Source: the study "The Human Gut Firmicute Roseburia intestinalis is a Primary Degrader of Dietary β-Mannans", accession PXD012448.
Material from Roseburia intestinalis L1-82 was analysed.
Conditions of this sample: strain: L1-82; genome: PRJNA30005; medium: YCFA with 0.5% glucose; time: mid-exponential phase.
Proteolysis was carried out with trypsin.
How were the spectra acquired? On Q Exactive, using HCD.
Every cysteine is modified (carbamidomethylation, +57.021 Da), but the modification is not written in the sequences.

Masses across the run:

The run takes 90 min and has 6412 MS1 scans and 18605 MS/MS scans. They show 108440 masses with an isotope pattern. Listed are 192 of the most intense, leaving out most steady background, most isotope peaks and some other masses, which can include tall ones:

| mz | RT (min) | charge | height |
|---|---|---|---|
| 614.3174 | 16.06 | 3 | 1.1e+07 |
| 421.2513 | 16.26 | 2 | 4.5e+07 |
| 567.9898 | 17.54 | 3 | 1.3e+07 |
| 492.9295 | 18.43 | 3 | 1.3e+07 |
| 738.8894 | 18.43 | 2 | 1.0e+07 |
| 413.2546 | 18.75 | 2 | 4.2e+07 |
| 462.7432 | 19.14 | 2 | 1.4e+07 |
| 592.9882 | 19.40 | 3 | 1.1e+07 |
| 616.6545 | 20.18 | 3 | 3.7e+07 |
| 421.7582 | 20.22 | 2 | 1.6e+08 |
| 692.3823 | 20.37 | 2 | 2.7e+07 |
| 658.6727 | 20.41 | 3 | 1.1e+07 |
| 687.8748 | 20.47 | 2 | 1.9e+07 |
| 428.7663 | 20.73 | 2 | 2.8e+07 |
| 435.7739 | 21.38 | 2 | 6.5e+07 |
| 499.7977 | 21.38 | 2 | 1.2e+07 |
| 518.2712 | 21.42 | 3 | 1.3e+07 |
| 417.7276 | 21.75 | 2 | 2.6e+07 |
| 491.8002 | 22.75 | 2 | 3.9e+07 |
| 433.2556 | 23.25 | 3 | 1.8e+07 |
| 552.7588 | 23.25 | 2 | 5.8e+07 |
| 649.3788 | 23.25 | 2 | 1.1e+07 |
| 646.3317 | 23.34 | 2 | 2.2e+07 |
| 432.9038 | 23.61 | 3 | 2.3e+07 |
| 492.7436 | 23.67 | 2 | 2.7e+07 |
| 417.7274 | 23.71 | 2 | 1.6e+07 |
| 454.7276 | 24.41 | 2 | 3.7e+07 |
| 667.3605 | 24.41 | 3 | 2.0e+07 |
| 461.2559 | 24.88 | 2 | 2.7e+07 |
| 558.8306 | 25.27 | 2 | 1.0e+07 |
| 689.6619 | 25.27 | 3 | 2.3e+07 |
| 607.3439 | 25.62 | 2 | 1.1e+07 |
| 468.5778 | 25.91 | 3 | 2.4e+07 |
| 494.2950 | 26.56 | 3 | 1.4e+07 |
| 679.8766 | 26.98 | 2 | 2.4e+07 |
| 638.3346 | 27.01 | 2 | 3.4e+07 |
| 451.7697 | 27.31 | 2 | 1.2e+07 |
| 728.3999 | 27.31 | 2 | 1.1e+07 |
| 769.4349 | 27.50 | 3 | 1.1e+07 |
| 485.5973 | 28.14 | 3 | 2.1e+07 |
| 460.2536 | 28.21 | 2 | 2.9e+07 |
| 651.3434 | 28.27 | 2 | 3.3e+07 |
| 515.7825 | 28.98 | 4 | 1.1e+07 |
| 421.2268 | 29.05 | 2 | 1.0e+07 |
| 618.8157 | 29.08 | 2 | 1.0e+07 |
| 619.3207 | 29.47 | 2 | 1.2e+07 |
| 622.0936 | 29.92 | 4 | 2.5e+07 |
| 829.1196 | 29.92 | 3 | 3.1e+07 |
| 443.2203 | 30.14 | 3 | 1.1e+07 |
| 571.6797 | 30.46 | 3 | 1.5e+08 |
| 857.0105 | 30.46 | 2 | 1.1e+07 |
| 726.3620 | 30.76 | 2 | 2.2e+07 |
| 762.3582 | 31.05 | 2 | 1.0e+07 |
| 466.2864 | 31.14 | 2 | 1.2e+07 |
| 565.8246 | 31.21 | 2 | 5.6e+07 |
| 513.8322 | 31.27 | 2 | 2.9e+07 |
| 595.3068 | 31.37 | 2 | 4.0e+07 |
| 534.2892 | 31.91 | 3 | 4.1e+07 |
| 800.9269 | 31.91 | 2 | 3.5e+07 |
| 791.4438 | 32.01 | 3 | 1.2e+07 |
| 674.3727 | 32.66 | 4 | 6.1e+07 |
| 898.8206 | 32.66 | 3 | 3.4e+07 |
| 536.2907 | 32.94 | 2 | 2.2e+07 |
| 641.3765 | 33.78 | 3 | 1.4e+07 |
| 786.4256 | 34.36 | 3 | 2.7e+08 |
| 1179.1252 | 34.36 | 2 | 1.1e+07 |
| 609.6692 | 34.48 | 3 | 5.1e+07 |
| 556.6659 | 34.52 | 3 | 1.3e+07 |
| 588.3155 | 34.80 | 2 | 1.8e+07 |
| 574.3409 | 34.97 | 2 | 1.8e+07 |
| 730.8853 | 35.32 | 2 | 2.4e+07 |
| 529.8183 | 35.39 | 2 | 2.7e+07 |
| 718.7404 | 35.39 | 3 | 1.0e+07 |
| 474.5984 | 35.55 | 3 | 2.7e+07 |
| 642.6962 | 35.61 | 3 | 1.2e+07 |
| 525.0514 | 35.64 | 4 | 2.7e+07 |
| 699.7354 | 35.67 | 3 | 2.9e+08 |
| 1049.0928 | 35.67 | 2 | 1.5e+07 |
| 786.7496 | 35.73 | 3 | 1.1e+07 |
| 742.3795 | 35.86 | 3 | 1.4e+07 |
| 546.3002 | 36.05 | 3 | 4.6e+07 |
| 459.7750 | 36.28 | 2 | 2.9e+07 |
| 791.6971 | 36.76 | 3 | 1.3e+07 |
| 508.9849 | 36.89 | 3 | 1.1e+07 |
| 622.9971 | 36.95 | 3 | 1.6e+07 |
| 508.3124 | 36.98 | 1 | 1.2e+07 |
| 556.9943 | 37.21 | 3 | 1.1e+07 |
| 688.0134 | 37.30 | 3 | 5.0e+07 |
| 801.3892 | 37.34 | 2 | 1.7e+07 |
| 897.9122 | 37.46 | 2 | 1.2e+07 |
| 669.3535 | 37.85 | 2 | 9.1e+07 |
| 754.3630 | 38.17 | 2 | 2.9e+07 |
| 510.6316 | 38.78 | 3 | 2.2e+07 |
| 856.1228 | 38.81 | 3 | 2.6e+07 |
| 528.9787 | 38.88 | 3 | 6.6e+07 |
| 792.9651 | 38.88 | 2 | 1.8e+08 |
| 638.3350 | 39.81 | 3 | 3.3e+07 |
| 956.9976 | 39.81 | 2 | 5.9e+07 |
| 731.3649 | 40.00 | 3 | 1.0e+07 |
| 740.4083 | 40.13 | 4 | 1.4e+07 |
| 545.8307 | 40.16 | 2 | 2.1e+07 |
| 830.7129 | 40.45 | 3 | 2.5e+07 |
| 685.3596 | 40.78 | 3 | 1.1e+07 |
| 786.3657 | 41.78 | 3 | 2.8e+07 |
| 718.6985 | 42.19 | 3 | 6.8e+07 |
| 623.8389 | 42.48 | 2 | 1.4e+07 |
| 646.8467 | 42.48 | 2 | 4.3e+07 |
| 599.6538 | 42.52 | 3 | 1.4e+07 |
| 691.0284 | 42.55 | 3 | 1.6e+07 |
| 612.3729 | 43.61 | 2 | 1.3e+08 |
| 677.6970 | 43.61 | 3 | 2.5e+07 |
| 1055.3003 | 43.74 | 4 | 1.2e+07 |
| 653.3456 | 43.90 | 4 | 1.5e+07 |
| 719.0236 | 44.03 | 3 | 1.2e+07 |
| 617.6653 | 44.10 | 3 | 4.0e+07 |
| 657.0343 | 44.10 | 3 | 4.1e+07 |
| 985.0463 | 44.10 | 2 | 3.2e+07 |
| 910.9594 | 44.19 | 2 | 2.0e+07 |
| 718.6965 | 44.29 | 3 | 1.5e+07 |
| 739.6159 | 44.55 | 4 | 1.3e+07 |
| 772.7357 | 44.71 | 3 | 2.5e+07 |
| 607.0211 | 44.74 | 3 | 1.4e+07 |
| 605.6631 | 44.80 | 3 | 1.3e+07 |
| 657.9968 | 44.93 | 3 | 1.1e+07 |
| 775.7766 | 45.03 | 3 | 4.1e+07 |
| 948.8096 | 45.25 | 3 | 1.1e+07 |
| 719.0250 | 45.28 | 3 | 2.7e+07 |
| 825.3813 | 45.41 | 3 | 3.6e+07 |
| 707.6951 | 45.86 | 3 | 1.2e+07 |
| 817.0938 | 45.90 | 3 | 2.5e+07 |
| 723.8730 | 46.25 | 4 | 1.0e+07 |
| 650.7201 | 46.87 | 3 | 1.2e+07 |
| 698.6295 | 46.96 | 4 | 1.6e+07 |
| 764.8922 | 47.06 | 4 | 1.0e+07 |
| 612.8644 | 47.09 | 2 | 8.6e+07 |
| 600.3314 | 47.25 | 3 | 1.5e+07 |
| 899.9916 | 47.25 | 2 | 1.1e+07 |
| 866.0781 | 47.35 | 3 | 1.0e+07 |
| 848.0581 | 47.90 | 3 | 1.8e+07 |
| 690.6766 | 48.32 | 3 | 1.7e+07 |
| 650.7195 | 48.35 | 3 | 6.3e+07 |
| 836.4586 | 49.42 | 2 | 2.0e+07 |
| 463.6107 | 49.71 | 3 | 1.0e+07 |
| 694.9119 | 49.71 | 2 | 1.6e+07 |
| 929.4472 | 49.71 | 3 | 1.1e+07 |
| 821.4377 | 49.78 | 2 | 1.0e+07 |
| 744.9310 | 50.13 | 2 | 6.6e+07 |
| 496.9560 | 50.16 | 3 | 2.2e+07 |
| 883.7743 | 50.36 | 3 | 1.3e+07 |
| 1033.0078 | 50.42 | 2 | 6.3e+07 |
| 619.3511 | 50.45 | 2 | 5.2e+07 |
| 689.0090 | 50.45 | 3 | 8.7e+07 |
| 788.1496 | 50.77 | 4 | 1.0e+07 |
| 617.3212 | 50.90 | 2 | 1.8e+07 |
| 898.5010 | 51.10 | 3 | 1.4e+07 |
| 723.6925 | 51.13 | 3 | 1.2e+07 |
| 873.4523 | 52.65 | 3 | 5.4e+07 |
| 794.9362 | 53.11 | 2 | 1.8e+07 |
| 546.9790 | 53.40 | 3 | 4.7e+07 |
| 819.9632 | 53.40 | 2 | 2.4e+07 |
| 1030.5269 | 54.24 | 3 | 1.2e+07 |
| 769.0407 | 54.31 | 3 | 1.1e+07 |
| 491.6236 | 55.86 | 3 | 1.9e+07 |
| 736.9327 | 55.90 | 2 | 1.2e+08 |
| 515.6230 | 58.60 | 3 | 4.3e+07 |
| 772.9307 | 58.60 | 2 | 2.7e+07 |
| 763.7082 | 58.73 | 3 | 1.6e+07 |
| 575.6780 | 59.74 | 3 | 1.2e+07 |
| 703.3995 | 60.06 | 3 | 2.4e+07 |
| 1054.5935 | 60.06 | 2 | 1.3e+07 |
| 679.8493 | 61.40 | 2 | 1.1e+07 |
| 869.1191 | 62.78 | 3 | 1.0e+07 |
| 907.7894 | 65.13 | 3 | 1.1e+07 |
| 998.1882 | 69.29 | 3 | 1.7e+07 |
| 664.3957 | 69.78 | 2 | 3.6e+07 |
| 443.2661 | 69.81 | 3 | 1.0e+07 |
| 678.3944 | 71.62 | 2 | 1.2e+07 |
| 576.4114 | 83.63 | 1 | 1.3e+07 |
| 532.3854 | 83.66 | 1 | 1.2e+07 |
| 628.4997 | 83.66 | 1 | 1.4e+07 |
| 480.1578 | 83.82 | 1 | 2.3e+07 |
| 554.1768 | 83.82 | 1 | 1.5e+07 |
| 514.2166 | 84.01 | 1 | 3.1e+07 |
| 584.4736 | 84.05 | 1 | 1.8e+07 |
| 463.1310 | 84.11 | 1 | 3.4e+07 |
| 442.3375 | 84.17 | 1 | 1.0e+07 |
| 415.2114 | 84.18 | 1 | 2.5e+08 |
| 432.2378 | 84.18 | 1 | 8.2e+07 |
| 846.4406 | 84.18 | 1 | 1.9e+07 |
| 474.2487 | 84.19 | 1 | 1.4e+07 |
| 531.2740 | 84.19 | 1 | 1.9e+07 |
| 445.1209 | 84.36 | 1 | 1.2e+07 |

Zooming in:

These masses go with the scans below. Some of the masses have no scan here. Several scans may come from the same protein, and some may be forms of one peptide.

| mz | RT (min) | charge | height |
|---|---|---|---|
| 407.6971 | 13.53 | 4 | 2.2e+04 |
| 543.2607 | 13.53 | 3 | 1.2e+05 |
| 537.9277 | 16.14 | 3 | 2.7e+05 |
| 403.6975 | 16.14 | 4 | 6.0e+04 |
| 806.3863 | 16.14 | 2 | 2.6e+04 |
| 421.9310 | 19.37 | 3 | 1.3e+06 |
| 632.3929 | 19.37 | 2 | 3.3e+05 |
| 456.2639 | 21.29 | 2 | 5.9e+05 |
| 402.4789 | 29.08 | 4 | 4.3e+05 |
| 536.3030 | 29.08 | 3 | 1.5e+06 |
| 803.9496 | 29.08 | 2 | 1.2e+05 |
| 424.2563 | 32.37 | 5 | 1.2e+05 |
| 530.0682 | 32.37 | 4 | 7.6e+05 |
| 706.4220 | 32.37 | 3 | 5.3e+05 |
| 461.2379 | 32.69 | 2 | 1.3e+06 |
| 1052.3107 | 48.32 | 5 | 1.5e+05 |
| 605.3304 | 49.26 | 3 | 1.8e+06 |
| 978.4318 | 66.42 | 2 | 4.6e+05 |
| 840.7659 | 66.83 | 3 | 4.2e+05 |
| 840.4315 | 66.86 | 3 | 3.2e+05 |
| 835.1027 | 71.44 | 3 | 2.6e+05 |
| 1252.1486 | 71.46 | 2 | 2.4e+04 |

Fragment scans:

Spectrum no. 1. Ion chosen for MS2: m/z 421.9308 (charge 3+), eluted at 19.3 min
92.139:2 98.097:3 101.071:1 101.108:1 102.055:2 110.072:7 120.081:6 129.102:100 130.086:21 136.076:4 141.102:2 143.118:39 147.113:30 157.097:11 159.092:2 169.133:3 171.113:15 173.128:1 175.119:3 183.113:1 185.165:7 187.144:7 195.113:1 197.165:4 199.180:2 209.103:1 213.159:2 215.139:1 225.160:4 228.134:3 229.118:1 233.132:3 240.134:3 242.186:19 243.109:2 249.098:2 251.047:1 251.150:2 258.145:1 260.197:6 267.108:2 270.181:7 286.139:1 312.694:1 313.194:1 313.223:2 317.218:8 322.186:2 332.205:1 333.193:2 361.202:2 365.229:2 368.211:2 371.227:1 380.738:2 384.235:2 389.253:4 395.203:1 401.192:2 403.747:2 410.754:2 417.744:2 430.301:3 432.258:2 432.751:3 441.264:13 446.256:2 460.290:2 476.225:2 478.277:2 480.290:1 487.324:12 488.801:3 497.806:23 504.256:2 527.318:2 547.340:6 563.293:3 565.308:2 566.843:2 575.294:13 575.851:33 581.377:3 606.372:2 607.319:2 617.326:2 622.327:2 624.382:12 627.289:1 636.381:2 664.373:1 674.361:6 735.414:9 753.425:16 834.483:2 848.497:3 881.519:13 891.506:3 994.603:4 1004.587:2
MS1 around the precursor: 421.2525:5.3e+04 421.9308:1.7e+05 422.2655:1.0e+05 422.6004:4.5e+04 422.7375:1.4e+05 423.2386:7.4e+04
Assignment: LGVLKEHGLGLK
Est. probability: 99%
Source protein: phosphoserine phosphatase (thrH, C7GD59)
Peak assignments: 101.11 is K immonium, 102.06 is E immonium, 110.07 is H immonium, 129.10 is y1-H2O, 130.09 is y1-NH3, 143.12 is a2, 147.11 is y1, 157.10 is GV internal, 171.11 is b2, 185.17 is VL-CO internal, 213.16 is VL internal, 228.13 is GLG internal, 240.13 is KE-H2O internal, 242.19 is a3, 249.10 is EH-H2O internal, 258.15 is KE internal, 260.20 is y2, 267.11 is EH internal, 270.18 is b3, 312.69 is y6++, 317.22 is y3, 332.21 is y9+++, 365.23 is y10+++, 368.21 is y7-H2O++, 371.23 is LKE internal, 384.24 is y11+++, 395.20 is KEH internal, 417.74 is b8++, 430.30 is y4, 432.26 is y8-H2O++, 432.75 is y8-NH3++, 441.26 is y8++, 487.32 is y5, 488.80 is y9-H2O++, 497.81 is y9++, 547.34 is y10++, 566.84 is y11-H2O++, 575.85 is y11++, 624.38 is y6, 735.41 is y7-H2O, 753.43 is y7, 834.48 is b8, 881.52 is y8, 994.60 is y9, 1004.59 is b10

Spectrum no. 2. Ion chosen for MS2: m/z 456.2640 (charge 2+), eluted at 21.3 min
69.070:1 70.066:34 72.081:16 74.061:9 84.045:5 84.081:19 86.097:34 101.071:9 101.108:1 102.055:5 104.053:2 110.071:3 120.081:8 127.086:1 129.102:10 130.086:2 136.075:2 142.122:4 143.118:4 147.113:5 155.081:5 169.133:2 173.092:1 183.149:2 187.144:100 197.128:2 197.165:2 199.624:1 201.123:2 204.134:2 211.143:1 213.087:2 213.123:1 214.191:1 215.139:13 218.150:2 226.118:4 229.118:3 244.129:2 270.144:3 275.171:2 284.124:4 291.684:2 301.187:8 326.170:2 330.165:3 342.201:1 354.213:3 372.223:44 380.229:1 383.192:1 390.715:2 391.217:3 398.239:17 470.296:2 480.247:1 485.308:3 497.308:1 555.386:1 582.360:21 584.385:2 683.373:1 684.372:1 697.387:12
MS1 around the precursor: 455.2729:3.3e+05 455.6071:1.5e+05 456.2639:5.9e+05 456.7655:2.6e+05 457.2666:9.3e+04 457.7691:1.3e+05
Assignment: TIDPLPGAK
Est. probability: 99%
Source protein: phosphoserine phosphatase (thrH, C7GD59)
Peak assignments: 70.07 is P immonium, 74.06 is a1, 84.08 is K-NH3 immonium, 86.10 is L/I immonium, 101.11 is K immonium, 127.09 is PG-CO internal, 129.10 is y1-H2O, 130.09 is y1-NH3, 147.11 is y1, 155.08 is PG internal, 183.15 is PL-CO internal, 187.14 is a2, 197.13 is b2-H2O, 201.12 is y2-NH3, 211.14 is PL internal, 213.09 is DP internal, 215.14 is b2, 218.15 is y2, 226.12 is PGA internal, 229.12 is ID internal, 275.17 is y3, 291.68 is y6++, 326.17 is IDP internal, 330.17 is b3, 354.21 is y4-H2O, 372.22 is y4, 485.31 is y5, 582.36 is y6, 697.39 is y7

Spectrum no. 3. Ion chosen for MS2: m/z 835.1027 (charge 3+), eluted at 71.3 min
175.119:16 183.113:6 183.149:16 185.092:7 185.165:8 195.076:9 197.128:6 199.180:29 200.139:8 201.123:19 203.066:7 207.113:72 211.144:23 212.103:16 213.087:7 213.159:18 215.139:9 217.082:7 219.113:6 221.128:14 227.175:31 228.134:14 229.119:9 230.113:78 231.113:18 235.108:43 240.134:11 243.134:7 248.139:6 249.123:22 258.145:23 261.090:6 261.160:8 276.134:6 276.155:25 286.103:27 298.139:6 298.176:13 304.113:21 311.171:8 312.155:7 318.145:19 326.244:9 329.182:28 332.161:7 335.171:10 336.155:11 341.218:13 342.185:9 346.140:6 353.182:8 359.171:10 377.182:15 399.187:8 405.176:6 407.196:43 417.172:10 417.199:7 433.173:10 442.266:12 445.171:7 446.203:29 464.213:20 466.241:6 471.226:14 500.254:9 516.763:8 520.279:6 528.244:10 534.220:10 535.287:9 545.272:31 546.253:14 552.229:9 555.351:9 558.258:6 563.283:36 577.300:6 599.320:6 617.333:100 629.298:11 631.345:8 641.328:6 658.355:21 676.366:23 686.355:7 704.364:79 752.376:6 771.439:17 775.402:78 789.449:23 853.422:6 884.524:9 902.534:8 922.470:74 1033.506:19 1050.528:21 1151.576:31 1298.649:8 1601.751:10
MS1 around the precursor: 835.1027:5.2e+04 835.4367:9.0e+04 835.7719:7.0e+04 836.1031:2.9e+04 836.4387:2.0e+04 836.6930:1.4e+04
Assignment: SFTQVILISDTFTQFASPLMEK
Est. probability: 99%
Source protein: phosphoserine phosphatase (thrH, C7GD59)
Peak assignments: 183.11 is IS-H2O internal, 183.15 is PL-CO internal, 185.09 is SP internal, 185.17 is VI-CO internal, 199.18 is IL-CO internal, 200.14 is QV-CO internal, 201.12 is IS internal, 203.07 is SD internal, 207.11 is a2, 211.14 is PL internal, 212.10 is TQ-H2O internal, 213.16 is VI internal, 217.08 is DT internal, 219.11 is FA internal, 221.13 is FT-CO internal, 227.18 is IL internal, 228.13 is QV internal, 230.11 is TQ internal, 231.11 is FT-H2O internal, 235.11 is b2, 248.14 is QF-CO internal, 249.12 is FT internal, 258.15 is y2-H2O, 261.09 is ME internal, 276.13 is QF internal, 276.16 is y2, 286.10 is SDT-H2O internal, 298.18 is SPL internal, 304.11 is SDT internal, 311.17 is TQV-H2O internal, 318.15 is b3-H2O, 326.24 is VIL internal, 329.18 is TQV internal, 336.16 is b3, 341.22 is QVI internal, 342.19 is PLM internal, 359.17 is FTQ-H2O internal, 377.18 is FTQ internal, 407.20 is y3, 417.20 is ISDT internal, 442.27 is TQVI internal, 446.20 is b4-H2O, 464.21 is b4, 471.23 is PLME internal, 516.76 is y9-H2O++, 520.28 is y4, 535.29 is a5, 545.27 is b5-H2O, 546.25 is b5-NH3, 563.28 is b5, 599.32 is y5-H2O, 617.33 is y5, 658.36 is b6-H2O, 676.37 is b6, 686.36 is y6-H2O, 704.36 is y6, 771.44 is b7-H2O, 775.40 is y7, 789.45 is b7, 884.52 is b8-H2O, 902.53 is b8, 922.47 is y8, 1033.51 is y9-NH3, 1050.53 is y9, 1151.58 is y10, 1298.65 is y11, 1601.75 is y14

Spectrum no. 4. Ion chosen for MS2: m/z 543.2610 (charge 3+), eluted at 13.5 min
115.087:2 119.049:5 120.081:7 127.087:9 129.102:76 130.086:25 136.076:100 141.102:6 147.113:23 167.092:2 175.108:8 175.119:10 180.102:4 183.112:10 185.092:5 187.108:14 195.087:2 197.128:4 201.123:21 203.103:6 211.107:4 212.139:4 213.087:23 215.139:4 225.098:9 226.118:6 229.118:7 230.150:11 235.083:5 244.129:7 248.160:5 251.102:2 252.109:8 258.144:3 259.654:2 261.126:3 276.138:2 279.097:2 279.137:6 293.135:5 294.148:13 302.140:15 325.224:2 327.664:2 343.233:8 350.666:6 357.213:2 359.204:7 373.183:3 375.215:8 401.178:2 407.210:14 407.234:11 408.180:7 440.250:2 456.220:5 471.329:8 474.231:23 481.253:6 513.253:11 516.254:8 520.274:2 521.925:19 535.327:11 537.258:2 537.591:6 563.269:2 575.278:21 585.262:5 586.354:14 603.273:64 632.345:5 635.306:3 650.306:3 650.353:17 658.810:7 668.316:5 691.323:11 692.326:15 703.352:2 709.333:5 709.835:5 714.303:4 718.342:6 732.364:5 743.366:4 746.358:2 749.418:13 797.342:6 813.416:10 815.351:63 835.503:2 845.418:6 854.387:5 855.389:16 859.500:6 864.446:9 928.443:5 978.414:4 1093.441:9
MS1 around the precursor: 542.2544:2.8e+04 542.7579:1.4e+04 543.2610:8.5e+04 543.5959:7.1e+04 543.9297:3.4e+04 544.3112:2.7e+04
Assignment: TTRDEPDYDKLM[+15.9949]K
Est. probability: 99%
Source protein: phosphoserine phosphatase (thrH, C7GD59)
Peak assignments: 129.10 is y1-H2O, 130.09 is y1-NH3, 136.08 is Y immonium, 147.11 is y1, 175.11 is a2, 185.09 is b2-H2O, 203.10 is b2, 213.09 is PD internal, 230.15 is y2-CH4SO, 244.13 is DK internal, 251.10 is DY-CO internal, 259.65 is y4-NH3++, 261.13 is LM[+15.9949] internal, 276.14 is y2-H2O, 279.10 is DY internal, 293.14 is b5-H2O++, 294.15 is y2, 302.14 is b5++, 343.23 is y3-CH4SO, 350.67 is b6++, 357.21 is DKL internal, 359.20 is b3, 373.18 is TRD internal, 375.22 is y6-CH4SO++, 401.18 is RDE internal, 407.21 is y6++, 407.23 is y3, 408.18 is b7++, 456.22 is b4-H2O, 471.33 is y4-CH4SO, 474.23 is b4, 481.25 is y8-CH4SO++, 513.25 is y8++, 520.27 is YDKL internal, 521.93 is precursor-CH4SO+++, 535.33 is y4, 537.26 is precursor-H2O+++, 575.28 is a5, 585.26 is b5-H2O, 586.35 is y5-CH4SO, 603.27 is b5, 632.35 is y5-H2O, 650.35 is y5, 658.81 is b11-H2O++, 749.42 is y6-CH4SO, 797.34 is b7-H2O, 813.42 is y6, 815.35 is b7, 864.45 is y7-CH4SO, 928.44 is y7, 978.41 is b8, 1093.44 is b9

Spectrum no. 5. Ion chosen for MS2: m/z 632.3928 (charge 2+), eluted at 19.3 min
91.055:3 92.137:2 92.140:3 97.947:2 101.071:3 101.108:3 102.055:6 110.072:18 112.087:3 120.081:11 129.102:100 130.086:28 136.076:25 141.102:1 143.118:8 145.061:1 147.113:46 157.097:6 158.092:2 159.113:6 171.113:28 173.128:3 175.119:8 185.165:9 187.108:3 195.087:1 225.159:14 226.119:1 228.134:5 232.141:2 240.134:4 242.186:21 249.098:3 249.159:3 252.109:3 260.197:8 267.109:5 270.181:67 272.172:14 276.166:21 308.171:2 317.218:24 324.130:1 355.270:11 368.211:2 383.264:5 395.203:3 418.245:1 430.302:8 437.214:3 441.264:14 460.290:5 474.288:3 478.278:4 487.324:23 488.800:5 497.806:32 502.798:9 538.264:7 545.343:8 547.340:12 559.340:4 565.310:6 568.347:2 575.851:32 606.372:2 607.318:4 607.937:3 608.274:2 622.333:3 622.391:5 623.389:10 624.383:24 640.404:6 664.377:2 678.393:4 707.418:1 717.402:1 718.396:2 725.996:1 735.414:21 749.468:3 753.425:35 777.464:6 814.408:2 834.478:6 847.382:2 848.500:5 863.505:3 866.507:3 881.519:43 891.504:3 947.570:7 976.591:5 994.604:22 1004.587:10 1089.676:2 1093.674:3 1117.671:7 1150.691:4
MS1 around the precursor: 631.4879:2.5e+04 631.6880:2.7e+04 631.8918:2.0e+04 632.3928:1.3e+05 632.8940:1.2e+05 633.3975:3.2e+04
Same neutral mass as scan 1, at another charge and at about the same time. Shared peaks include that scan's y6, y7, y8, y8++, y9, y9++, y10++ and y11++.
Assignment: LGVLKEHGLGLK
Est. probability: 99%
Source protein: phosphoserine phosphatase (thrH, C7GD59)
Peak assignments: 101.11 is K immonium, 102.06 is E immonium, 110.07 is H immonium, 129.10 is y1-H2O, 130.09 is y1-NH3, 143.12 is a2, 147.11 is y1, 157.10 is GV internal, 171.11 is b2, 195.09 is HG internal, 228.13 is GLG internal, 242.19 is a3, 249.10 is EH-H2O internal, 260.20 is y2, 267.11 is EH internal, 270.18 is b3, 308.17 is HGL internal, 317.22 is y3, 324.13 is EHG internal, 355.27 is a4, 368.21 is y7-H2O++, 383.26 is b4, 395.20 is KEH internal, 430.30 is y4, 437.21 is EHGL internal, 441.26 is y8++, 474.29 is b9++, 487.32 is y5, 488.80 is y9-H2O++, 497.81 is y9++, 502.80 is b10++, 547.34 is y10++, 559.34 is b11++, 575.85 is y11++, 622.39 is b6-H2O, 623.39 is precursor-H2O++, 624.38 is y6, 640.40 is b6, 735.41 is y7-H2O, 749.47 is a7, 753.43 is y7, 777.46 is b7, 834.48 is b8, 863.51 is y8-H2O, 881.52 is y8, 947.57 is b9, 976.59 is y9-H2O, 994.60 is y9, 1004.59 is b10, 1089.68 is a11, 1093.67 is y10, 1117.67 is b11, 1150.69 is y11

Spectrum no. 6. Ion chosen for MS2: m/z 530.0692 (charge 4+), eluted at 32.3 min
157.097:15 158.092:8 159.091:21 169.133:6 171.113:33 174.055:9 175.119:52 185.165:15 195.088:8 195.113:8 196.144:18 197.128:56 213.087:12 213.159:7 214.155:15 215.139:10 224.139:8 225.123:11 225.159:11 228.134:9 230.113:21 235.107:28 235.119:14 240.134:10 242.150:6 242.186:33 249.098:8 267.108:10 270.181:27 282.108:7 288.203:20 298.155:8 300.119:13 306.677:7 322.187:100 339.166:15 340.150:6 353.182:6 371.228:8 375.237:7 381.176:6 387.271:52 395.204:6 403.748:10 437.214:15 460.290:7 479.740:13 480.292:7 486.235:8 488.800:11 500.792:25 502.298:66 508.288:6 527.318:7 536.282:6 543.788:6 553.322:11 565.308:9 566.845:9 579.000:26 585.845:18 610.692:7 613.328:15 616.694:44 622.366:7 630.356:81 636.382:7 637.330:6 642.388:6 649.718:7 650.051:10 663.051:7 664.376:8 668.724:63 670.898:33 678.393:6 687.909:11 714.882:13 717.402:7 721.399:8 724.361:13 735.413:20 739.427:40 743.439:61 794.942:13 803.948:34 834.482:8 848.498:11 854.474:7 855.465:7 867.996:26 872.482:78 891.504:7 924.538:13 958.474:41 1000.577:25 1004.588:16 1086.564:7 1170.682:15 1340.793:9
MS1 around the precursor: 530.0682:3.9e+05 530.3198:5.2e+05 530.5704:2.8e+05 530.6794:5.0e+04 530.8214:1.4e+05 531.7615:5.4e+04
Compared with scan 5, the neutral mass is about 853.48 Da heavier. Recurring here: scan 5's b2, b3, b8 and b10. Shifted by that mass, divided by the ion's charge: scan 5's y1 to 1000.58 (y8 here), y3 to 1170.68 (y10 here), y5 to 1340.79 (y12 here), y8++ to 868.00 (y15++ here), y9++ to 924.54 (y16++ here).
Assignment: LGVLKEHGLGLKEIQDVIR
Est. probability: 99%
Source protein: phosphoserine phosphatase (thrH, C7GD59)
Peak assignments: 157.10 is GV internal, 158.09 is y1-NH3, 171.11 is b2, 175.12 is y1, 185.17 is VL-CO internal, 195.09 is HG internal, 213.16 is VL internal, 214.16 is IQ-CO internal, 228.13 is GLG internal, 242.15 is IQ internal, 242.19 is a3, 249.10 is EH-H2O internal, 267.11 is EH internal, 270.18 is b3, 288.20 is y2, 306.68 is y5-H2O++, 371.23 is LKE internal, 387.27 is y3, 395.20 is KEH internal, 437.21 is EHGL internal, 500.79 is y8++, 502.30 is y4, 508.29 is LKEH internal, 579.00 is y15+++, 585.85 is y10++, 610.69 is b17+++, 613.33 is y5-NH3, 616.69 is y16+++, 630.36 is y5, 642.39 is y11++, 649.72 is y17+++, 650.05 is y17+++ isotope, 668.72 is y18+++, 670.90 is y12++, 687.91 is b13++, 739.43 is y13++, 743.44 is y6, 794.94 is y14-H2O++, 803.95 is y14++, 834.48 is b8, 854.47 is y7-H2O, 868.00 is y15++, 872.48 is y7, 924.54 is y16++, 1000.58 is y8, 1004.59 is b10, 1170.68 is y10, 1340.79 is y12

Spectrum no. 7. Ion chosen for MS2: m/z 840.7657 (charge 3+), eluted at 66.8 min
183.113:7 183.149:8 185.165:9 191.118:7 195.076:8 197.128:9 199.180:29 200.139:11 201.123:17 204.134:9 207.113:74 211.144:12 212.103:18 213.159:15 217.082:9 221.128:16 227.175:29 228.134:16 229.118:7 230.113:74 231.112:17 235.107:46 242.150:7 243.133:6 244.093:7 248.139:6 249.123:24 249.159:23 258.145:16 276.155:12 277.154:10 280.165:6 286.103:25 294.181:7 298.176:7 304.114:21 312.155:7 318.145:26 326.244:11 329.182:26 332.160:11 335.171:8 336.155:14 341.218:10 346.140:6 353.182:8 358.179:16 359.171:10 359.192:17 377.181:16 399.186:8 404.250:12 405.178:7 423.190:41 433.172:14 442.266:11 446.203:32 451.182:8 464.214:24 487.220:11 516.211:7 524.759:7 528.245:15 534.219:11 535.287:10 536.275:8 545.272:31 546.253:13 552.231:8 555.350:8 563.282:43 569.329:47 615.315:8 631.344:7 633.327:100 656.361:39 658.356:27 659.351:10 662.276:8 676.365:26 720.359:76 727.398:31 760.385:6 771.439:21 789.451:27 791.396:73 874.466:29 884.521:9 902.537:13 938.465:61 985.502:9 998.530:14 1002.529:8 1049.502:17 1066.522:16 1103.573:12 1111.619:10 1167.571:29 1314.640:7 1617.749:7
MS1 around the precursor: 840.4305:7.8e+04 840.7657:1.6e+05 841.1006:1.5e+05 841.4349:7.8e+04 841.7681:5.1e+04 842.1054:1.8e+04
Assignment: SFTQVILISDTFTQFASPLM[+15.9949]EK selected as M+1
Est. probability: 99%
Source protein: phosphoserine phosphatase (thrH, C7GD59)
Peak assignments: 183.11 is IS-H2O internal, 183.15 is PL-CO internal, 185.17 is VI-CO internal, 199.18 is IL-CO internal, 200.14 is QV-CO internal, 201.12 is IS internal, 207.11 is a2, 211.14 is PL internal, 212.10 is TQ-H2O internal, 213.16 is VI internal, 217.08 is DT internal, 221.13 is FT-CO internal, 227.18 is IL internal, 228.13 is QV internal, 230.11 is TQ internal, 231.11 is FT-H2O internal, 235.11 is b2, 249.12 is FT internal, 258.15 is y2-H2O, 276.16 is y2, 280.17 is SPL-H2O internal, 286.10 is SDT-H2O internal, 298.18 is SPL internal, 304.11 is SDT internal, 318.15 is b3-H2O, 326.24 is VIL internal, 329.18 is TQV internal, 336.16 is b3, 341.22 is QVI internal, 358.18 is PLM[+15.9949] internal, 359.17 is FTQ-H2O internal, 359.19 is y3-CH4SO, 377.18 is FTQ internal, 405.18 is y3-H2O, 423.19 is y3, 442.27 is TQVI internal, 446.20 is b4-H2O, 451.18 is SDTF internal, 464.21 is b4, 487.22 is PLM[+15.9949]E internal, 524.76 is y9-H2O++, 535.29 is a5, 536.28 is y4, 545.27 is b5-H2O, 546.25 is b5-NH3, 563.28 is b5, 569.33 is y5-CH4SO, 615.32 is y5-H2O, 633.33 is y5, 656.36 is y6-CH4SO, 658.36 is b6-H2O, 676.37 is b6, 720.36 is y6, 727.40 is y7-CH4SO, 771.44 is b7-H2O, 789.45 is b7, 791.40 is y7, 874.47 is y8-CH4SO, 884.52 is b8-H2O, 902.54 is b8, 938.47 is y8, 1002.53 is y9-CH4SO, 1049.50 is y9-NH3, 1066.52 is y9, 1103.57 is y10-CH4SO, 1167.57 is y10, 1314.64 is y11, 1617.75 is y14

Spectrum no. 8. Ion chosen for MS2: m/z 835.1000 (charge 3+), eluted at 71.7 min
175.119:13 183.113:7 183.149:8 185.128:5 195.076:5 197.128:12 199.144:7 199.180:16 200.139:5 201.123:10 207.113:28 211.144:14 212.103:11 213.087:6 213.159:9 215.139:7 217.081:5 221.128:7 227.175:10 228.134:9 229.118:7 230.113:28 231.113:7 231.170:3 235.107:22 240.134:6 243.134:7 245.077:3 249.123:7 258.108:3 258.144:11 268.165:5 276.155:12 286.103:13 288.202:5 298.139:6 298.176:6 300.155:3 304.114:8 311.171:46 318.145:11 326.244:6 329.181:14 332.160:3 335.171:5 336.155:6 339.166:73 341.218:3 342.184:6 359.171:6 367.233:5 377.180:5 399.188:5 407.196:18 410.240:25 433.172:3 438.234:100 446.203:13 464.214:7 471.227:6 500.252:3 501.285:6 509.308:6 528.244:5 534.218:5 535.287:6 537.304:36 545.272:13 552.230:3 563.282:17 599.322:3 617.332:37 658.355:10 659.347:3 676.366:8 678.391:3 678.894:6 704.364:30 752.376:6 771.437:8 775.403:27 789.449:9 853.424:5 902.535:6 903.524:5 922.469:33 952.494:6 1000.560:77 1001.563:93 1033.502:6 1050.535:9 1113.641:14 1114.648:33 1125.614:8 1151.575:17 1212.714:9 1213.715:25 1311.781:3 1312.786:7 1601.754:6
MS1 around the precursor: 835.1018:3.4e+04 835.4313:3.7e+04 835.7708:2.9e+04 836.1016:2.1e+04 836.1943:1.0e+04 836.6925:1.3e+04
Same precursor as scan 3 and at about the same time. Shared peaks include scan 3's y3, y5, y6, y7, y8, y9, y10 and y14.
Assignment: SFTQVILISDTFTQFASPLMEK
Est. probability: 99%
Source protein: phosphoserine phosphatase (thrH, C7GD59)
Peak assignments: 207.11 is a2, 235.11 is b2, 258.14 is y2-H2O, 276.16 is y2, 286.10 is SDT-H2O internal, 298.18 is SPL internal, 304.11 is SDT internal, 311.17 is TQV-H2O internal, 318.15 is b3-H2O, 326.24 is VIL internal, 329.18 is TQV internal, 336.16 is b3, 341.22 is QVI internal, 342.18 is PLM internal, 359.17 is FTQ-H2O internal, 377.18 is FTQ internal, 407.20 is y3, 446.20 is b4-H2O, 464.21 is b4, 471.23 is PLME internal, 535.29 is a5, 545.27 is b5-H2O, 563.28 is b5, 599.32 is y5-H2O, 617.33 is y5, 658.36 is b6-H2O, 676.37 is b6, 704.36 is y6, 771.44 is b7-H2O, 775.40 is y7, 789.45 is b7, 902.54 is b8, 922.47 is y8, 1033.50 is y9-NH3, 1050.54 is y9, 1151.58 is y10, 1601.75 is y14

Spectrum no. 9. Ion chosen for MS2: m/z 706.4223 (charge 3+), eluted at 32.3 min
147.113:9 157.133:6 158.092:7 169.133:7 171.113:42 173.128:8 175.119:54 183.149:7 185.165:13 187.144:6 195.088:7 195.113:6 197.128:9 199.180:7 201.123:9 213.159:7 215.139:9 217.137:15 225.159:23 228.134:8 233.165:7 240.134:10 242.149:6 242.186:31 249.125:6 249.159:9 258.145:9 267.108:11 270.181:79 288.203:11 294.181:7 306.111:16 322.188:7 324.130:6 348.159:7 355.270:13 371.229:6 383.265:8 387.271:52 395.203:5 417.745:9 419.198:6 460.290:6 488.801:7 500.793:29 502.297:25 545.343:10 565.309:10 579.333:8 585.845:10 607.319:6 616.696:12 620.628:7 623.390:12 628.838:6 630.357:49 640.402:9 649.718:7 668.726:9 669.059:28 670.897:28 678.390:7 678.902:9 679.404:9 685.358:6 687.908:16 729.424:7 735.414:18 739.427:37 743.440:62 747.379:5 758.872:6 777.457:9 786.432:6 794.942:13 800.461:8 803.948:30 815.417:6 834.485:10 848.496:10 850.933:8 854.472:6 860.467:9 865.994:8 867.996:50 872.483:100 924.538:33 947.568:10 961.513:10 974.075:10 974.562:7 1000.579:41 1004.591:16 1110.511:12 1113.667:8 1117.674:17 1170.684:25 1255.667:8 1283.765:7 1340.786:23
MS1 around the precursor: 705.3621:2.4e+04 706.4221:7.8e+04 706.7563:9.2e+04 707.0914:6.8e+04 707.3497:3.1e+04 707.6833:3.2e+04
Same neutral mass as scan 6, at another charge and at about the same time. Shared peaks include scan 6's y12++, y13++, y14++, y15++, y16++, y16+++, y17+++ and y18+++.
Assignment: LGVLKEHGLGLKEIQDVIR
Est. probability: 99%
Source protein: phosphoserine phosphatase (thrH, C7GD59)
Peak assignments: 158.09 is y1-NH3, 171.11 is b2, 175.12 is y1, 185.17 is VL-CO internal, 195.09 is HG internal, 213.16 is VL internal, 228.13 is GLG internal, 240.13 is KE-H2O internal, 242.15 is IQ internal, 242.19 is a3, 258.15 is KE internal, 267.11 is EH internal, 270.18 is b3, 288.20 is y2, 324.13 is EHG internal, 355.27 is a4, 371.23 is LKE internal, 383.27 is b4, 387.27 is y3, 395.20 is KEH internal, 417.75 is b8++, 500.79 is y8++, 502.30 is y4, 585.85 is y10++, 616.70 is y16+++, 623.39 is b12++, 630.36 is y5, 640.40 is b6, 649.72 is y17+++, 668.73 is y18+++, 670.90 is y12++, 678.90 is b13-H2O++, 679.40 is b13-H2O++ isotope, 687.91 is b13++, 739.43 is y13++, 743.44 is y6, 777.46 is b7, 794.94 is y14-H2O++, 803.95 is y14++, 834.49 is b8, 854.47 is y7-H2O, 865.99 is b16++, 868.00 is y15++, 872.48 is y7, 924.54 is y16++, 947.57 is b9, 974.08 is y17++, 1000.58 is y8, 1004.59 is b10, 1113.67 is y9, 1117.67 is b11, 1170.68 is y10, 1283.77 is y11, 1340.79 is y12

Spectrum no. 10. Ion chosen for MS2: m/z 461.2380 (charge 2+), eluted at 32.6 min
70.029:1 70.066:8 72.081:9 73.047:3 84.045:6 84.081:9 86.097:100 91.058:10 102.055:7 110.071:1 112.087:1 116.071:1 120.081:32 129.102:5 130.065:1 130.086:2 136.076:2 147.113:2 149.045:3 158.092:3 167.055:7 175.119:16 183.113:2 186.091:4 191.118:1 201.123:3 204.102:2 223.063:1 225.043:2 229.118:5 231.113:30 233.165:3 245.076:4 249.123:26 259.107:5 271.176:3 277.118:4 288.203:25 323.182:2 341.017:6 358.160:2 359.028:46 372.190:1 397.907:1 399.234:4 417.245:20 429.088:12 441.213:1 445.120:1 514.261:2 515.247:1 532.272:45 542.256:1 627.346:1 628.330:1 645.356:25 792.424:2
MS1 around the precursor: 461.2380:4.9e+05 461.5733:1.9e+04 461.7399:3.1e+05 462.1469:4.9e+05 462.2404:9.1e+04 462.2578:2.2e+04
Assignment: EFLDELR
Est. probability: 99%
Source protein: phosphoserine phosphatase (thrH, C7GD59)
Peak assignments: 84.05 is E-H2O immonium, 86.10 is L/I immonium, 102.06 is a1, 112.09 is R-NH3 immonium, 120.08 is F immonium, 158.09 is y1-NH3, 175.12 is y1, 201.12 is LD-CO internal, 229.12 is LD internal, 245.08 is DE internal, 249.12 is a2, 259.11 is b2-H2O, 271.18 is y2-NH3, 277.12 is b2, 288.20 is y2, 323.18 is y5++, 358.16 is LDE internal, 372.19 is b3-H2O, 399.23 is y3-H2O, 417.25 is y3, 514.26 is y4-H2O, 515.25 is y4-NH3, 532.27 is y4, 627.35 is y5-H2O, 628.33 is y5-NH3, 645.36 is y5, 792.42 is y6

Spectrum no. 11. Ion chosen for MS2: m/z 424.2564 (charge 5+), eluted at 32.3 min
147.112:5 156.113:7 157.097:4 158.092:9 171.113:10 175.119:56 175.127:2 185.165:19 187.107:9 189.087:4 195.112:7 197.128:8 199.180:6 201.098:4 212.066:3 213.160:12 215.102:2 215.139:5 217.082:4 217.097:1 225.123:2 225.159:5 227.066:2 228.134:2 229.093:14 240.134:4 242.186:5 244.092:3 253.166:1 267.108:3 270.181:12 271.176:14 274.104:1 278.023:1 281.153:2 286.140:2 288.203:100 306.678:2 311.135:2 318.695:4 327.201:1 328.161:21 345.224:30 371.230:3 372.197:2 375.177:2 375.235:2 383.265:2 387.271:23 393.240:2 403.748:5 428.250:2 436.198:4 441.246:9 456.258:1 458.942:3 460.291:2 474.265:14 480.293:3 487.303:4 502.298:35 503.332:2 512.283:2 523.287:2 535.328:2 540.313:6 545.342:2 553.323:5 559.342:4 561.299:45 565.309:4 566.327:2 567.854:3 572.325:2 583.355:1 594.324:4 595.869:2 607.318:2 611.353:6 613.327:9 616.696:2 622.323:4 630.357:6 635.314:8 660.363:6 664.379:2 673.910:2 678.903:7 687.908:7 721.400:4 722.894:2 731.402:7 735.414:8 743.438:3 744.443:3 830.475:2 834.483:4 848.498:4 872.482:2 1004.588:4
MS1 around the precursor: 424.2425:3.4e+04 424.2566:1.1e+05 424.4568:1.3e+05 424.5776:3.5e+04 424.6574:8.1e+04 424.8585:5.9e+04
Same neutral mass as scan 9, at another charge and at about the same time. Recurring here: scan 9's y1, y2, y3, y4, y5, y6, y7 and y16+++.
Assignment: LGVLKEHGLGLKEIQDVIR
Est. probability: 99%
Source protein: phosphoserine phosphatase (thrH, C7GD59)
Peak assignments: 157.10 is GV internal, 158.09 is y1-NH3, 171.11 is b2, 175.12 is y1, 185.17 is VL-CO internal, 187.11 is DV-CO internal, 213.16 is VL internal, 215.10 is DV internal, 228.13 is GLG internal, 242.19 is a3, 244.09 is QD internal, 267.11 is EH internal, 270.18 is b3, 271.18 is y2-NH3, 288.20 is y2, 306.68 is y5-H2O++, 371.23 is LKE internal, 383.27 is b4, 387.27 is y3, 428.25 is GLKE internal, 458.94 is b13+++, 502.30 is y4, 559.34 is b11++, 613.33 is y5-NH3, 616.70 is y16+++, 630.36 is y5, 678.90 is b13-H2O++, 687.91 is b13++, 743.44 is y6, 744.44 is b14++, 834.48 is b8, 872.48 is y7, 1004.59 is b10

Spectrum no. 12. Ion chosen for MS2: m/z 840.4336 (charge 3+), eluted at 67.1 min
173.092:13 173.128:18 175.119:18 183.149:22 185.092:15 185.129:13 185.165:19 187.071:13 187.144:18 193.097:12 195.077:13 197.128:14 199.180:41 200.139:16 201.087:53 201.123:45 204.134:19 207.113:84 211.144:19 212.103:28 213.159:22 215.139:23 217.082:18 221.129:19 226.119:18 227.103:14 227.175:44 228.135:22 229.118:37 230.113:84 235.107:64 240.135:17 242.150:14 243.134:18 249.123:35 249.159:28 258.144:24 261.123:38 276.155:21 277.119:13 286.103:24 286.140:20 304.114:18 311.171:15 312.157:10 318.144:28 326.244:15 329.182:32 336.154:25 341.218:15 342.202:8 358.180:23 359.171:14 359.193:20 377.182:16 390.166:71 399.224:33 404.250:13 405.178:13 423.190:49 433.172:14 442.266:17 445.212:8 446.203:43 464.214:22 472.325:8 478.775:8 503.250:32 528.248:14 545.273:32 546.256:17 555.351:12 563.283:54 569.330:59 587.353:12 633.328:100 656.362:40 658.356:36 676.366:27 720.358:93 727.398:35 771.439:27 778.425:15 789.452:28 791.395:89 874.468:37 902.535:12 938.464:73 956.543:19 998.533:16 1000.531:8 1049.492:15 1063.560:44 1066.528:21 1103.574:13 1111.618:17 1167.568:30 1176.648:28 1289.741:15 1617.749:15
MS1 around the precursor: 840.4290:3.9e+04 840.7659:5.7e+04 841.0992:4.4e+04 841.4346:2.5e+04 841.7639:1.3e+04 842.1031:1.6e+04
Relative to scan 3, the neutral mass is about 15.99 Da heavier. Recurring here: scan 3's b2, b3, b4, b5, b6, b7, b8 and y2. Moved by the same mass: scan 3's y3 to 423.19, y5 to 633.33, y6 to 720.36, y7 to 791.40, y8 to 938.46.
Assignment: SFTQVILISDTFTQFASPLM[+15.9949]EK
Est. probability: 99%
Source protein: phosphoserine phosphatase (thrH, C7GD59)
Peak assignments: 207.11 is a2, 235.11 is b2, 258.14 is y2-H2O, 276.16 is y2, 286.10 is SDT-H2O internal, 304.11 is SDT internal, 311.17 is TQV-H2O internal, 318.14 is b3-H2O, 326.24 is VIL internal, 329.18 is TQV internal, 336.15 is b3, 341.22 is QVI internal, 358.18 is PLM[+15.9949] internal, 359.17 is FTQ-H2O internal, 359.19 is y3-CH4SO, 377.18 is FTQ internal, 390.17 is LM[+15.9949]E internal, 405.18 is y3-H2O, 423.19 is y3, 442.27 is TQVI internal, 445.21 is SPLM[+15.9949] internal, 446.20 is b4-H2O, 464.21 is b4, 545.27 is b5-H2O, 546.26 is b5-NH3, 563.28 is b5, 569.33 is y5-CH4SO, 633.33 is y5, 656.36 is y6-CH4SO, 658.36 is b6-H2O, 676.37 is b6, 720.36 is y6, 727.40 is y7-CH4SO, 771.44 is b7-H2O, 789.45 is b7, 791.40 is y7, 874.47 is y8-CH4SO, 902.54 is b8, 938.46 is y8, 1049.49 is y9-NH3, 1066.53 is y9, 1103.57 is y10-CH4SO, 1167.57 is y10, 1617.75 is y14

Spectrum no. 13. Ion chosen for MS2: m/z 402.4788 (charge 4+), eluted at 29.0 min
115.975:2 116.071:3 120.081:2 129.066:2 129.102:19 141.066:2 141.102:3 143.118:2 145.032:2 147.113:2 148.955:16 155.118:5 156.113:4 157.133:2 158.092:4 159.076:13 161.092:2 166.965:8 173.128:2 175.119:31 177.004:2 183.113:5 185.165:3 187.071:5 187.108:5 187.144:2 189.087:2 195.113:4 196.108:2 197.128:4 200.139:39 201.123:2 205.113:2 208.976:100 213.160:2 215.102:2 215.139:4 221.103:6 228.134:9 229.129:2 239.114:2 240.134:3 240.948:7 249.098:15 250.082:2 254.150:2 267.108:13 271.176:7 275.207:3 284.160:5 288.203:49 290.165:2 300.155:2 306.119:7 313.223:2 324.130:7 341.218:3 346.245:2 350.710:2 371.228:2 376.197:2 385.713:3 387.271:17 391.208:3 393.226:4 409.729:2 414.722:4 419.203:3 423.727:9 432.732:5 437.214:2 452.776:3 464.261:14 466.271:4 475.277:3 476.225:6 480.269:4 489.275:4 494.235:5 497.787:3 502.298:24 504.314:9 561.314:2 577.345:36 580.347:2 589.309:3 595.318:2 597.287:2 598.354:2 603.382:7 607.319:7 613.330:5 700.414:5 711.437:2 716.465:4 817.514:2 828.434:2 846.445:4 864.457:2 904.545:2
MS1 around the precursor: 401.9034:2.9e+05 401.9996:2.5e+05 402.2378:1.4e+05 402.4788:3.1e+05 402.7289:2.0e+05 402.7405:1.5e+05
Compared with scan 9, this peptide measures about 510.36 Da lighter. Recurring here: that scan's y1, y2, y3 and y4. Shifted by that mass, divided by the ion's charge: that scan's b8 to 324.13 (b3 here), b9 to 437.21 (b4 here), b10 to 494.24 (b5 here), b11 to 607.32 (b6 here), b13++ to 432.73 (b8++ here).
Assignment: EHGLGLKEIQDVIR
Est. probability: 99%
Source protein: phosphoserine phosphatase (thrH, C7GD59)
Peak assignments: 158.09 is y1-NH3, 175.12 is y1, 228.13 is GLG internal, 239.11 is a2, 249.10 is b2-H2O, 267.11 is b2, 271.18 is y2-NH3, 288.20 is y2, 306.12 is b3-H2O, 324.13 is b3, 341.22 is GLGL internal, 371.23 is LKE internal, 387.27 is y3, 419.20 is b4-H2O, 423.73 is b8-H2O++, 432.73 is b8++, 437.21 is b4, 476.23 is b5-H2O, 480.27 is b9-H2O++, 489.28 is b9++, 494.24 is b5, 502.30 is y4, 589.31 is b6-H2O, 607.32 is b6, 613.33 is y5-NH3, 846.45 is b8-H2O, 864.46 is b8

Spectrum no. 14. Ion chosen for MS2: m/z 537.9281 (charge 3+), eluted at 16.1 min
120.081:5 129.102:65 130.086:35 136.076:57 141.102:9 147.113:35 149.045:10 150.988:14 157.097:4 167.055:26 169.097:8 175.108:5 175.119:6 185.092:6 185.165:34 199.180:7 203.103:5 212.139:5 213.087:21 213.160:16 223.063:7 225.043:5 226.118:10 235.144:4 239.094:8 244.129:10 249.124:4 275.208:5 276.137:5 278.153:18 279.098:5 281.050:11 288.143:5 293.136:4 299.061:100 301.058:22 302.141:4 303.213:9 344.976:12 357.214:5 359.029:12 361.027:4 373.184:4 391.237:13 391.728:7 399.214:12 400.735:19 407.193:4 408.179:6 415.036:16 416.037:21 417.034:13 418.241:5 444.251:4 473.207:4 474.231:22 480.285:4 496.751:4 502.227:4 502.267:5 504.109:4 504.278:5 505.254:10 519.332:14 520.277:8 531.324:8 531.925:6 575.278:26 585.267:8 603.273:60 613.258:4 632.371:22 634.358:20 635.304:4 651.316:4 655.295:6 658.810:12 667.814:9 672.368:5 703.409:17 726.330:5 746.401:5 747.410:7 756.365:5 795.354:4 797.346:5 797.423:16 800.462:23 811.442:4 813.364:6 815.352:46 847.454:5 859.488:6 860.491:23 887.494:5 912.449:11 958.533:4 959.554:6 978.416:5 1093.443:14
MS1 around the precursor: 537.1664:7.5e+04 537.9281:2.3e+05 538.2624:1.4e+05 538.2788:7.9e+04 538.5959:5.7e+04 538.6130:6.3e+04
Compared with scan 4, this peptide measures about 16.00 Da lighter. Shared peaks include that scan's b4, b5, b5++, b7, b7++, b8, b9 and y1. Shifted by that mass: scan 4's y2 to 278.15, y3 to 391.24, y4 to 519.33, y5 to 634.36, y6 to 797.42.
Assignment: TTRDEPDYDKLMK
Est. probability: 99%
Source protein: phosphoserine phosphatase (thrH, C7GD59)
Peak assignments: 129.10 is y1-H2O, 130.09 is y1-NH3, 136.08 is Y immonium, 147.11 is y1, 175.11 is a2, 185.09 is b2-H2O, 203.10 is b2, 278.15 is y2, 293.14 is b5-H2O++, 302.14 is b5++, 357.21 is DKL internal, 373.18 is TRD internal, 391.24 is y3, 399.21 is y6++, 407.19 is YDK internal, 408.18 is b7++, 474.23 is b4, 502.23 is TRDE internal, 505.25 is y8++, 519.33 is y4, 520.28 is YDKL internal, 531.93 is precursor-H2O+++, 575.28 is a5, 585.27 is b5-H2O, 603.27 is b5, 634.36 is y5, 658.81 is b11-H2O++, 667.81 is b11++, 797.35 is b7-H2O, 797.42 is y6, 815.35 is b7, 912.45 is y7, 978.42 is b8, 1093.44 is b9
Probably mixed in: M[+15.9949]KTFMASPATIDRK/3 at m/z 538.28, with 276.14 is b2, 303.21 is y2, 418.24 is y3, 531.32 is y4, 632.37 is y5, 655.30 is b5, 703.41 is y6, 726.33 is b6, 800.46 is y7, 813.36 is b7, 887.49 is y8, 958.53 is y9

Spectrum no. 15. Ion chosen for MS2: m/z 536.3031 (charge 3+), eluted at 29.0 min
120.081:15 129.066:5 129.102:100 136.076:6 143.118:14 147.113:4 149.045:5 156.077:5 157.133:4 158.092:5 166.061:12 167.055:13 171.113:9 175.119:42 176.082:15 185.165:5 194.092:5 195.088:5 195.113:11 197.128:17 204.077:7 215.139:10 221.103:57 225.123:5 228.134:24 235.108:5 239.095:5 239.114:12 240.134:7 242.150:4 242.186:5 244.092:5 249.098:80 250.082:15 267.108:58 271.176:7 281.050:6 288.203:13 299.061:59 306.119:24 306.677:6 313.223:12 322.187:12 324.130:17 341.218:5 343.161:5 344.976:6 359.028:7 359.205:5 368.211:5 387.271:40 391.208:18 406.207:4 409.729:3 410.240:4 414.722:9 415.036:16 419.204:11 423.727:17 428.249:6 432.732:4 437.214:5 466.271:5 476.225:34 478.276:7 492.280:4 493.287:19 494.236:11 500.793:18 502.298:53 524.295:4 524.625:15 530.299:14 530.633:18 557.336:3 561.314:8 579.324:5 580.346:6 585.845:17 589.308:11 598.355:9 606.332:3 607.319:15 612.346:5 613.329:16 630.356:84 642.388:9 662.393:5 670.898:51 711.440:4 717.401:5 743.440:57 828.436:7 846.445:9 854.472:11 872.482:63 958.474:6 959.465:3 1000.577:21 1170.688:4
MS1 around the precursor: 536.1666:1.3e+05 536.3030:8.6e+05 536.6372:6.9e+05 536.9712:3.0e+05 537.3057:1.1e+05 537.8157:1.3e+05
The same neutral mass as scan 13, in a different charge state and at about the same time. The peaks in common include that scan's b4, b5, b6, b8++, y1, y2, y3 and y4.
Assignment: EHGLGLKEIQDVIR
Est. probability: 99%
Source protein: phosphoserine phosphatase (thrH, C7GD59)
Peak assignments: 143.12 is GL-CO internal, 158.09 is y1-NH3, 171.11 is GL internal, 175.12 is y1, 195.09 is HG internal, 228.13 is GLG internal, 239.11 is a2, 242.15 is IQ internal, 242.19 is LK internal, 244.09 is QD internal, 249.10 is b2-H2O, 267.11 is b2, 271.18 is y2-NH3, 288.20 is y2, 306.12 is b3-H2O, 306.68 is y5-H2O++, 324.13 is b3, 341.22 is GLGL internal, 343.16 is QDV internal, 359.21 is b7-H2O++, 368.21 is b7++, 387.27 is y3, 419.20 is b4-H2O, 423.73 is b8-H2O++, 428.25 is GLKE internal, 432.73 is b8++, 437.21 is b4, 476.23 is b5-H2O, 492.28 is y8-NH3++, 493.29 is y13+++, 494.24 is b5, 500.79 is y8++, 502.30 is y4, 530.30 is precursor-H2O+++, 530.63 is precursor-H2O+++ isotope, 557.34 is y9++, 579.32 is a6, 585.85 is y10++, 589.31 is b6-H2O, 607.32 is b6, 612.35 is y5-H2O, 613.33 is y5-NH3, 630.36 is y5, 642.39 is y11++, 670.90 is y12++, 717.40 is b7-H2O, 743.44 is y6, 846.45 is b8-H2O, 854.47 is y7-H2O, 872.48 is y7, 1000.58 is y8, 1170.69 is y10

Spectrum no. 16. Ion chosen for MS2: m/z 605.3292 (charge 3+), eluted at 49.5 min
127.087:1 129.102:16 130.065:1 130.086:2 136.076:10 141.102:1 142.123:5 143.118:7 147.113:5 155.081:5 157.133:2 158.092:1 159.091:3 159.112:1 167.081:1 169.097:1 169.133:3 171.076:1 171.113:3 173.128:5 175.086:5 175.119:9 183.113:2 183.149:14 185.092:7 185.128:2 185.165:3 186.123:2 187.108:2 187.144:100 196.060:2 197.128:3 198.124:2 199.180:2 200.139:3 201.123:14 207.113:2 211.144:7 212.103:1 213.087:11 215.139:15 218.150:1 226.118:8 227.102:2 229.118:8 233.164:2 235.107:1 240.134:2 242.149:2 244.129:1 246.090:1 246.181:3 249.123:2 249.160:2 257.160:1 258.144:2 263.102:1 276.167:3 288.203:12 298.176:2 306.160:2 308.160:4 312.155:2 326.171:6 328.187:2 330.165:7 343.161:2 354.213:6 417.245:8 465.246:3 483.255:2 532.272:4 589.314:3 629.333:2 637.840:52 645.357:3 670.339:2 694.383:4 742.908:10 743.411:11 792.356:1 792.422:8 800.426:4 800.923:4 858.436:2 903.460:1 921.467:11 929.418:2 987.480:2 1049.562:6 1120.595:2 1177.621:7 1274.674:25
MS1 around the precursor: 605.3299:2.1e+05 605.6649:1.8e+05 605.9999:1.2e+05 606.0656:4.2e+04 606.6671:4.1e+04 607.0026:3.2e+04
Compared with scan 10, the neutral mass is about 892.50 Da heavier. The peaks in common include that scan's y1, y2, y3, y4, y5 and y6.
Assignment: TIDPLPGAKEFLDELR
Est. probability: 99%
Source protein: phosphoserine phosphatase (thrH, C7GD59)
Peak assignments: 127.09 is PG-CO internal, 155.08 is PG internal, 158.09 is y1-NH3, 175.12 is y1, 183.15 is PL-CO internal, 185.09 is DP-CO internal, 187.14 is a2, 197.13 is b2-H2O, 200.14 is AK internal, 201.12 is ID-CO internal, 211.14 is PL internal, 213.09 is DP internal, 215.14 is b2, 226.12 is PGA internal, 229.12 is ID internal, 240.13 is KE-H2O internal, 257.16 is GAK internal, 258.14 is KE internal, 288.20 is y2, 312.16 is b3-H2O, 326.17 is IDP internal, 330.17 is b3, 354.21 is PGAK internal, 417.25 is y3, 483.26 is PGAKE internal, 532.27 is y4, 589.31 is y10++, 629.33 is y11-NH3++, 637.84 is y11++, 645.36 is y5, 694.38 is b7, 742.91 is y13++, 743.41 is y13++ isotope, 792.42 is y6, 800.43 is y14++, 800.92 is y14++ isotope, 903.46 is y7-H2O, 921.47 is y7, 1049.56 is y8, 1120.60 is y9, 1177.62 is y10, 1274.67 is y11

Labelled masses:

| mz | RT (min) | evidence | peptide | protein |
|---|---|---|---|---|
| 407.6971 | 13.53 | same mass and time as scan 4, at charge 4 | TTRDEPDYDKLM[+15.9949]K | thrH |
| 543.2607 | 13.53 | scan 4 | TTRDEPDYDKLM[+15.9949]K | thrH |
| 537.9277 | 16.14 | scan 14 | TTRDEPDYDKLMK | thrH |
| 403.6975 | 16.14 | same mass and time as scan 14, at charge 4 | TTRDEPDYDKLMK | thrH |
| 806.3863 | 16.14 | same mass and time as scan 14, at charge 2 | TTRDEPDYDKLMK | thrH |
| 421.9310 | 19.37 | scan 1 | LGVLKEHGLGLK | thrH |
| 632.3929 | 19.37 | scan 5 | LGVLKEHGLGLK | thrH |
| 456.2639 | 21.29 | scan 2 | TIDPLPGAK | thrH |
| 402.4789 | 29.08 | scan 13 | EHGLGLKEIQDVIR | thrH |
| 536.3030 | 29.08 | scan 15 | EHGLGLKEIQDVIR | thrH |
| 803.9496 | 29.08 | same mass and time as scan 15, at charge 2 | EHGLGLKEIQDVIR | thrH |
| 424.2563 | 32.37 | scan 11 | LGVLKEHGLGLKEIQDVIR | thrH |
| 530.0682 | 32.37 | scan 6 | LGVLKEHGLGLKEIQDVIR | thrH |
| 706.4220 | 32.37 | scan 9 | LGVLKEHGLGLKEIQDVIR | thrH |
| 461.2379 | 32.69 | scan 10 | EFLDELR | thrH |
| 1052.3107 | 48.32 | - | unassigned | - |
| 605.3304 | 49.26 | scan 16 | TIDPLPGAKEFLDELR | thrH |
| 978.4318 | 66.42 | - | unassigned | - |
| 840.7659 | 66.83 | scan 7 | SFTQVILISDTFTQFASPLM[+15.9949]EK selected as M+1 | thrH |
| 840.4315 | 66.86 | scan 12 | SFTQVILISDTFTQFASPLM[+15.9949]EK | thrH |
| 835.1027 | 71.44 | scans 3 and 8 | SFTQVILISDTFTQFASPLMEK | thrH |
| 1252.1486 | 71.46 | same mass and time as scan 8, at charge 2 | SFTQVILISDTFTQFASPLMEK | thrH |

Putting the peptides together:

- Scans 1, 2, 3, 4, 5, 6, 7, 8, 9, 10, 11, 12, 13, 14, 15 and 16: 8 peptides of phosphoserine phosphatase (thrH, C7GD59). These scans cover residues 32-44 and 47-103 of its 201 residues.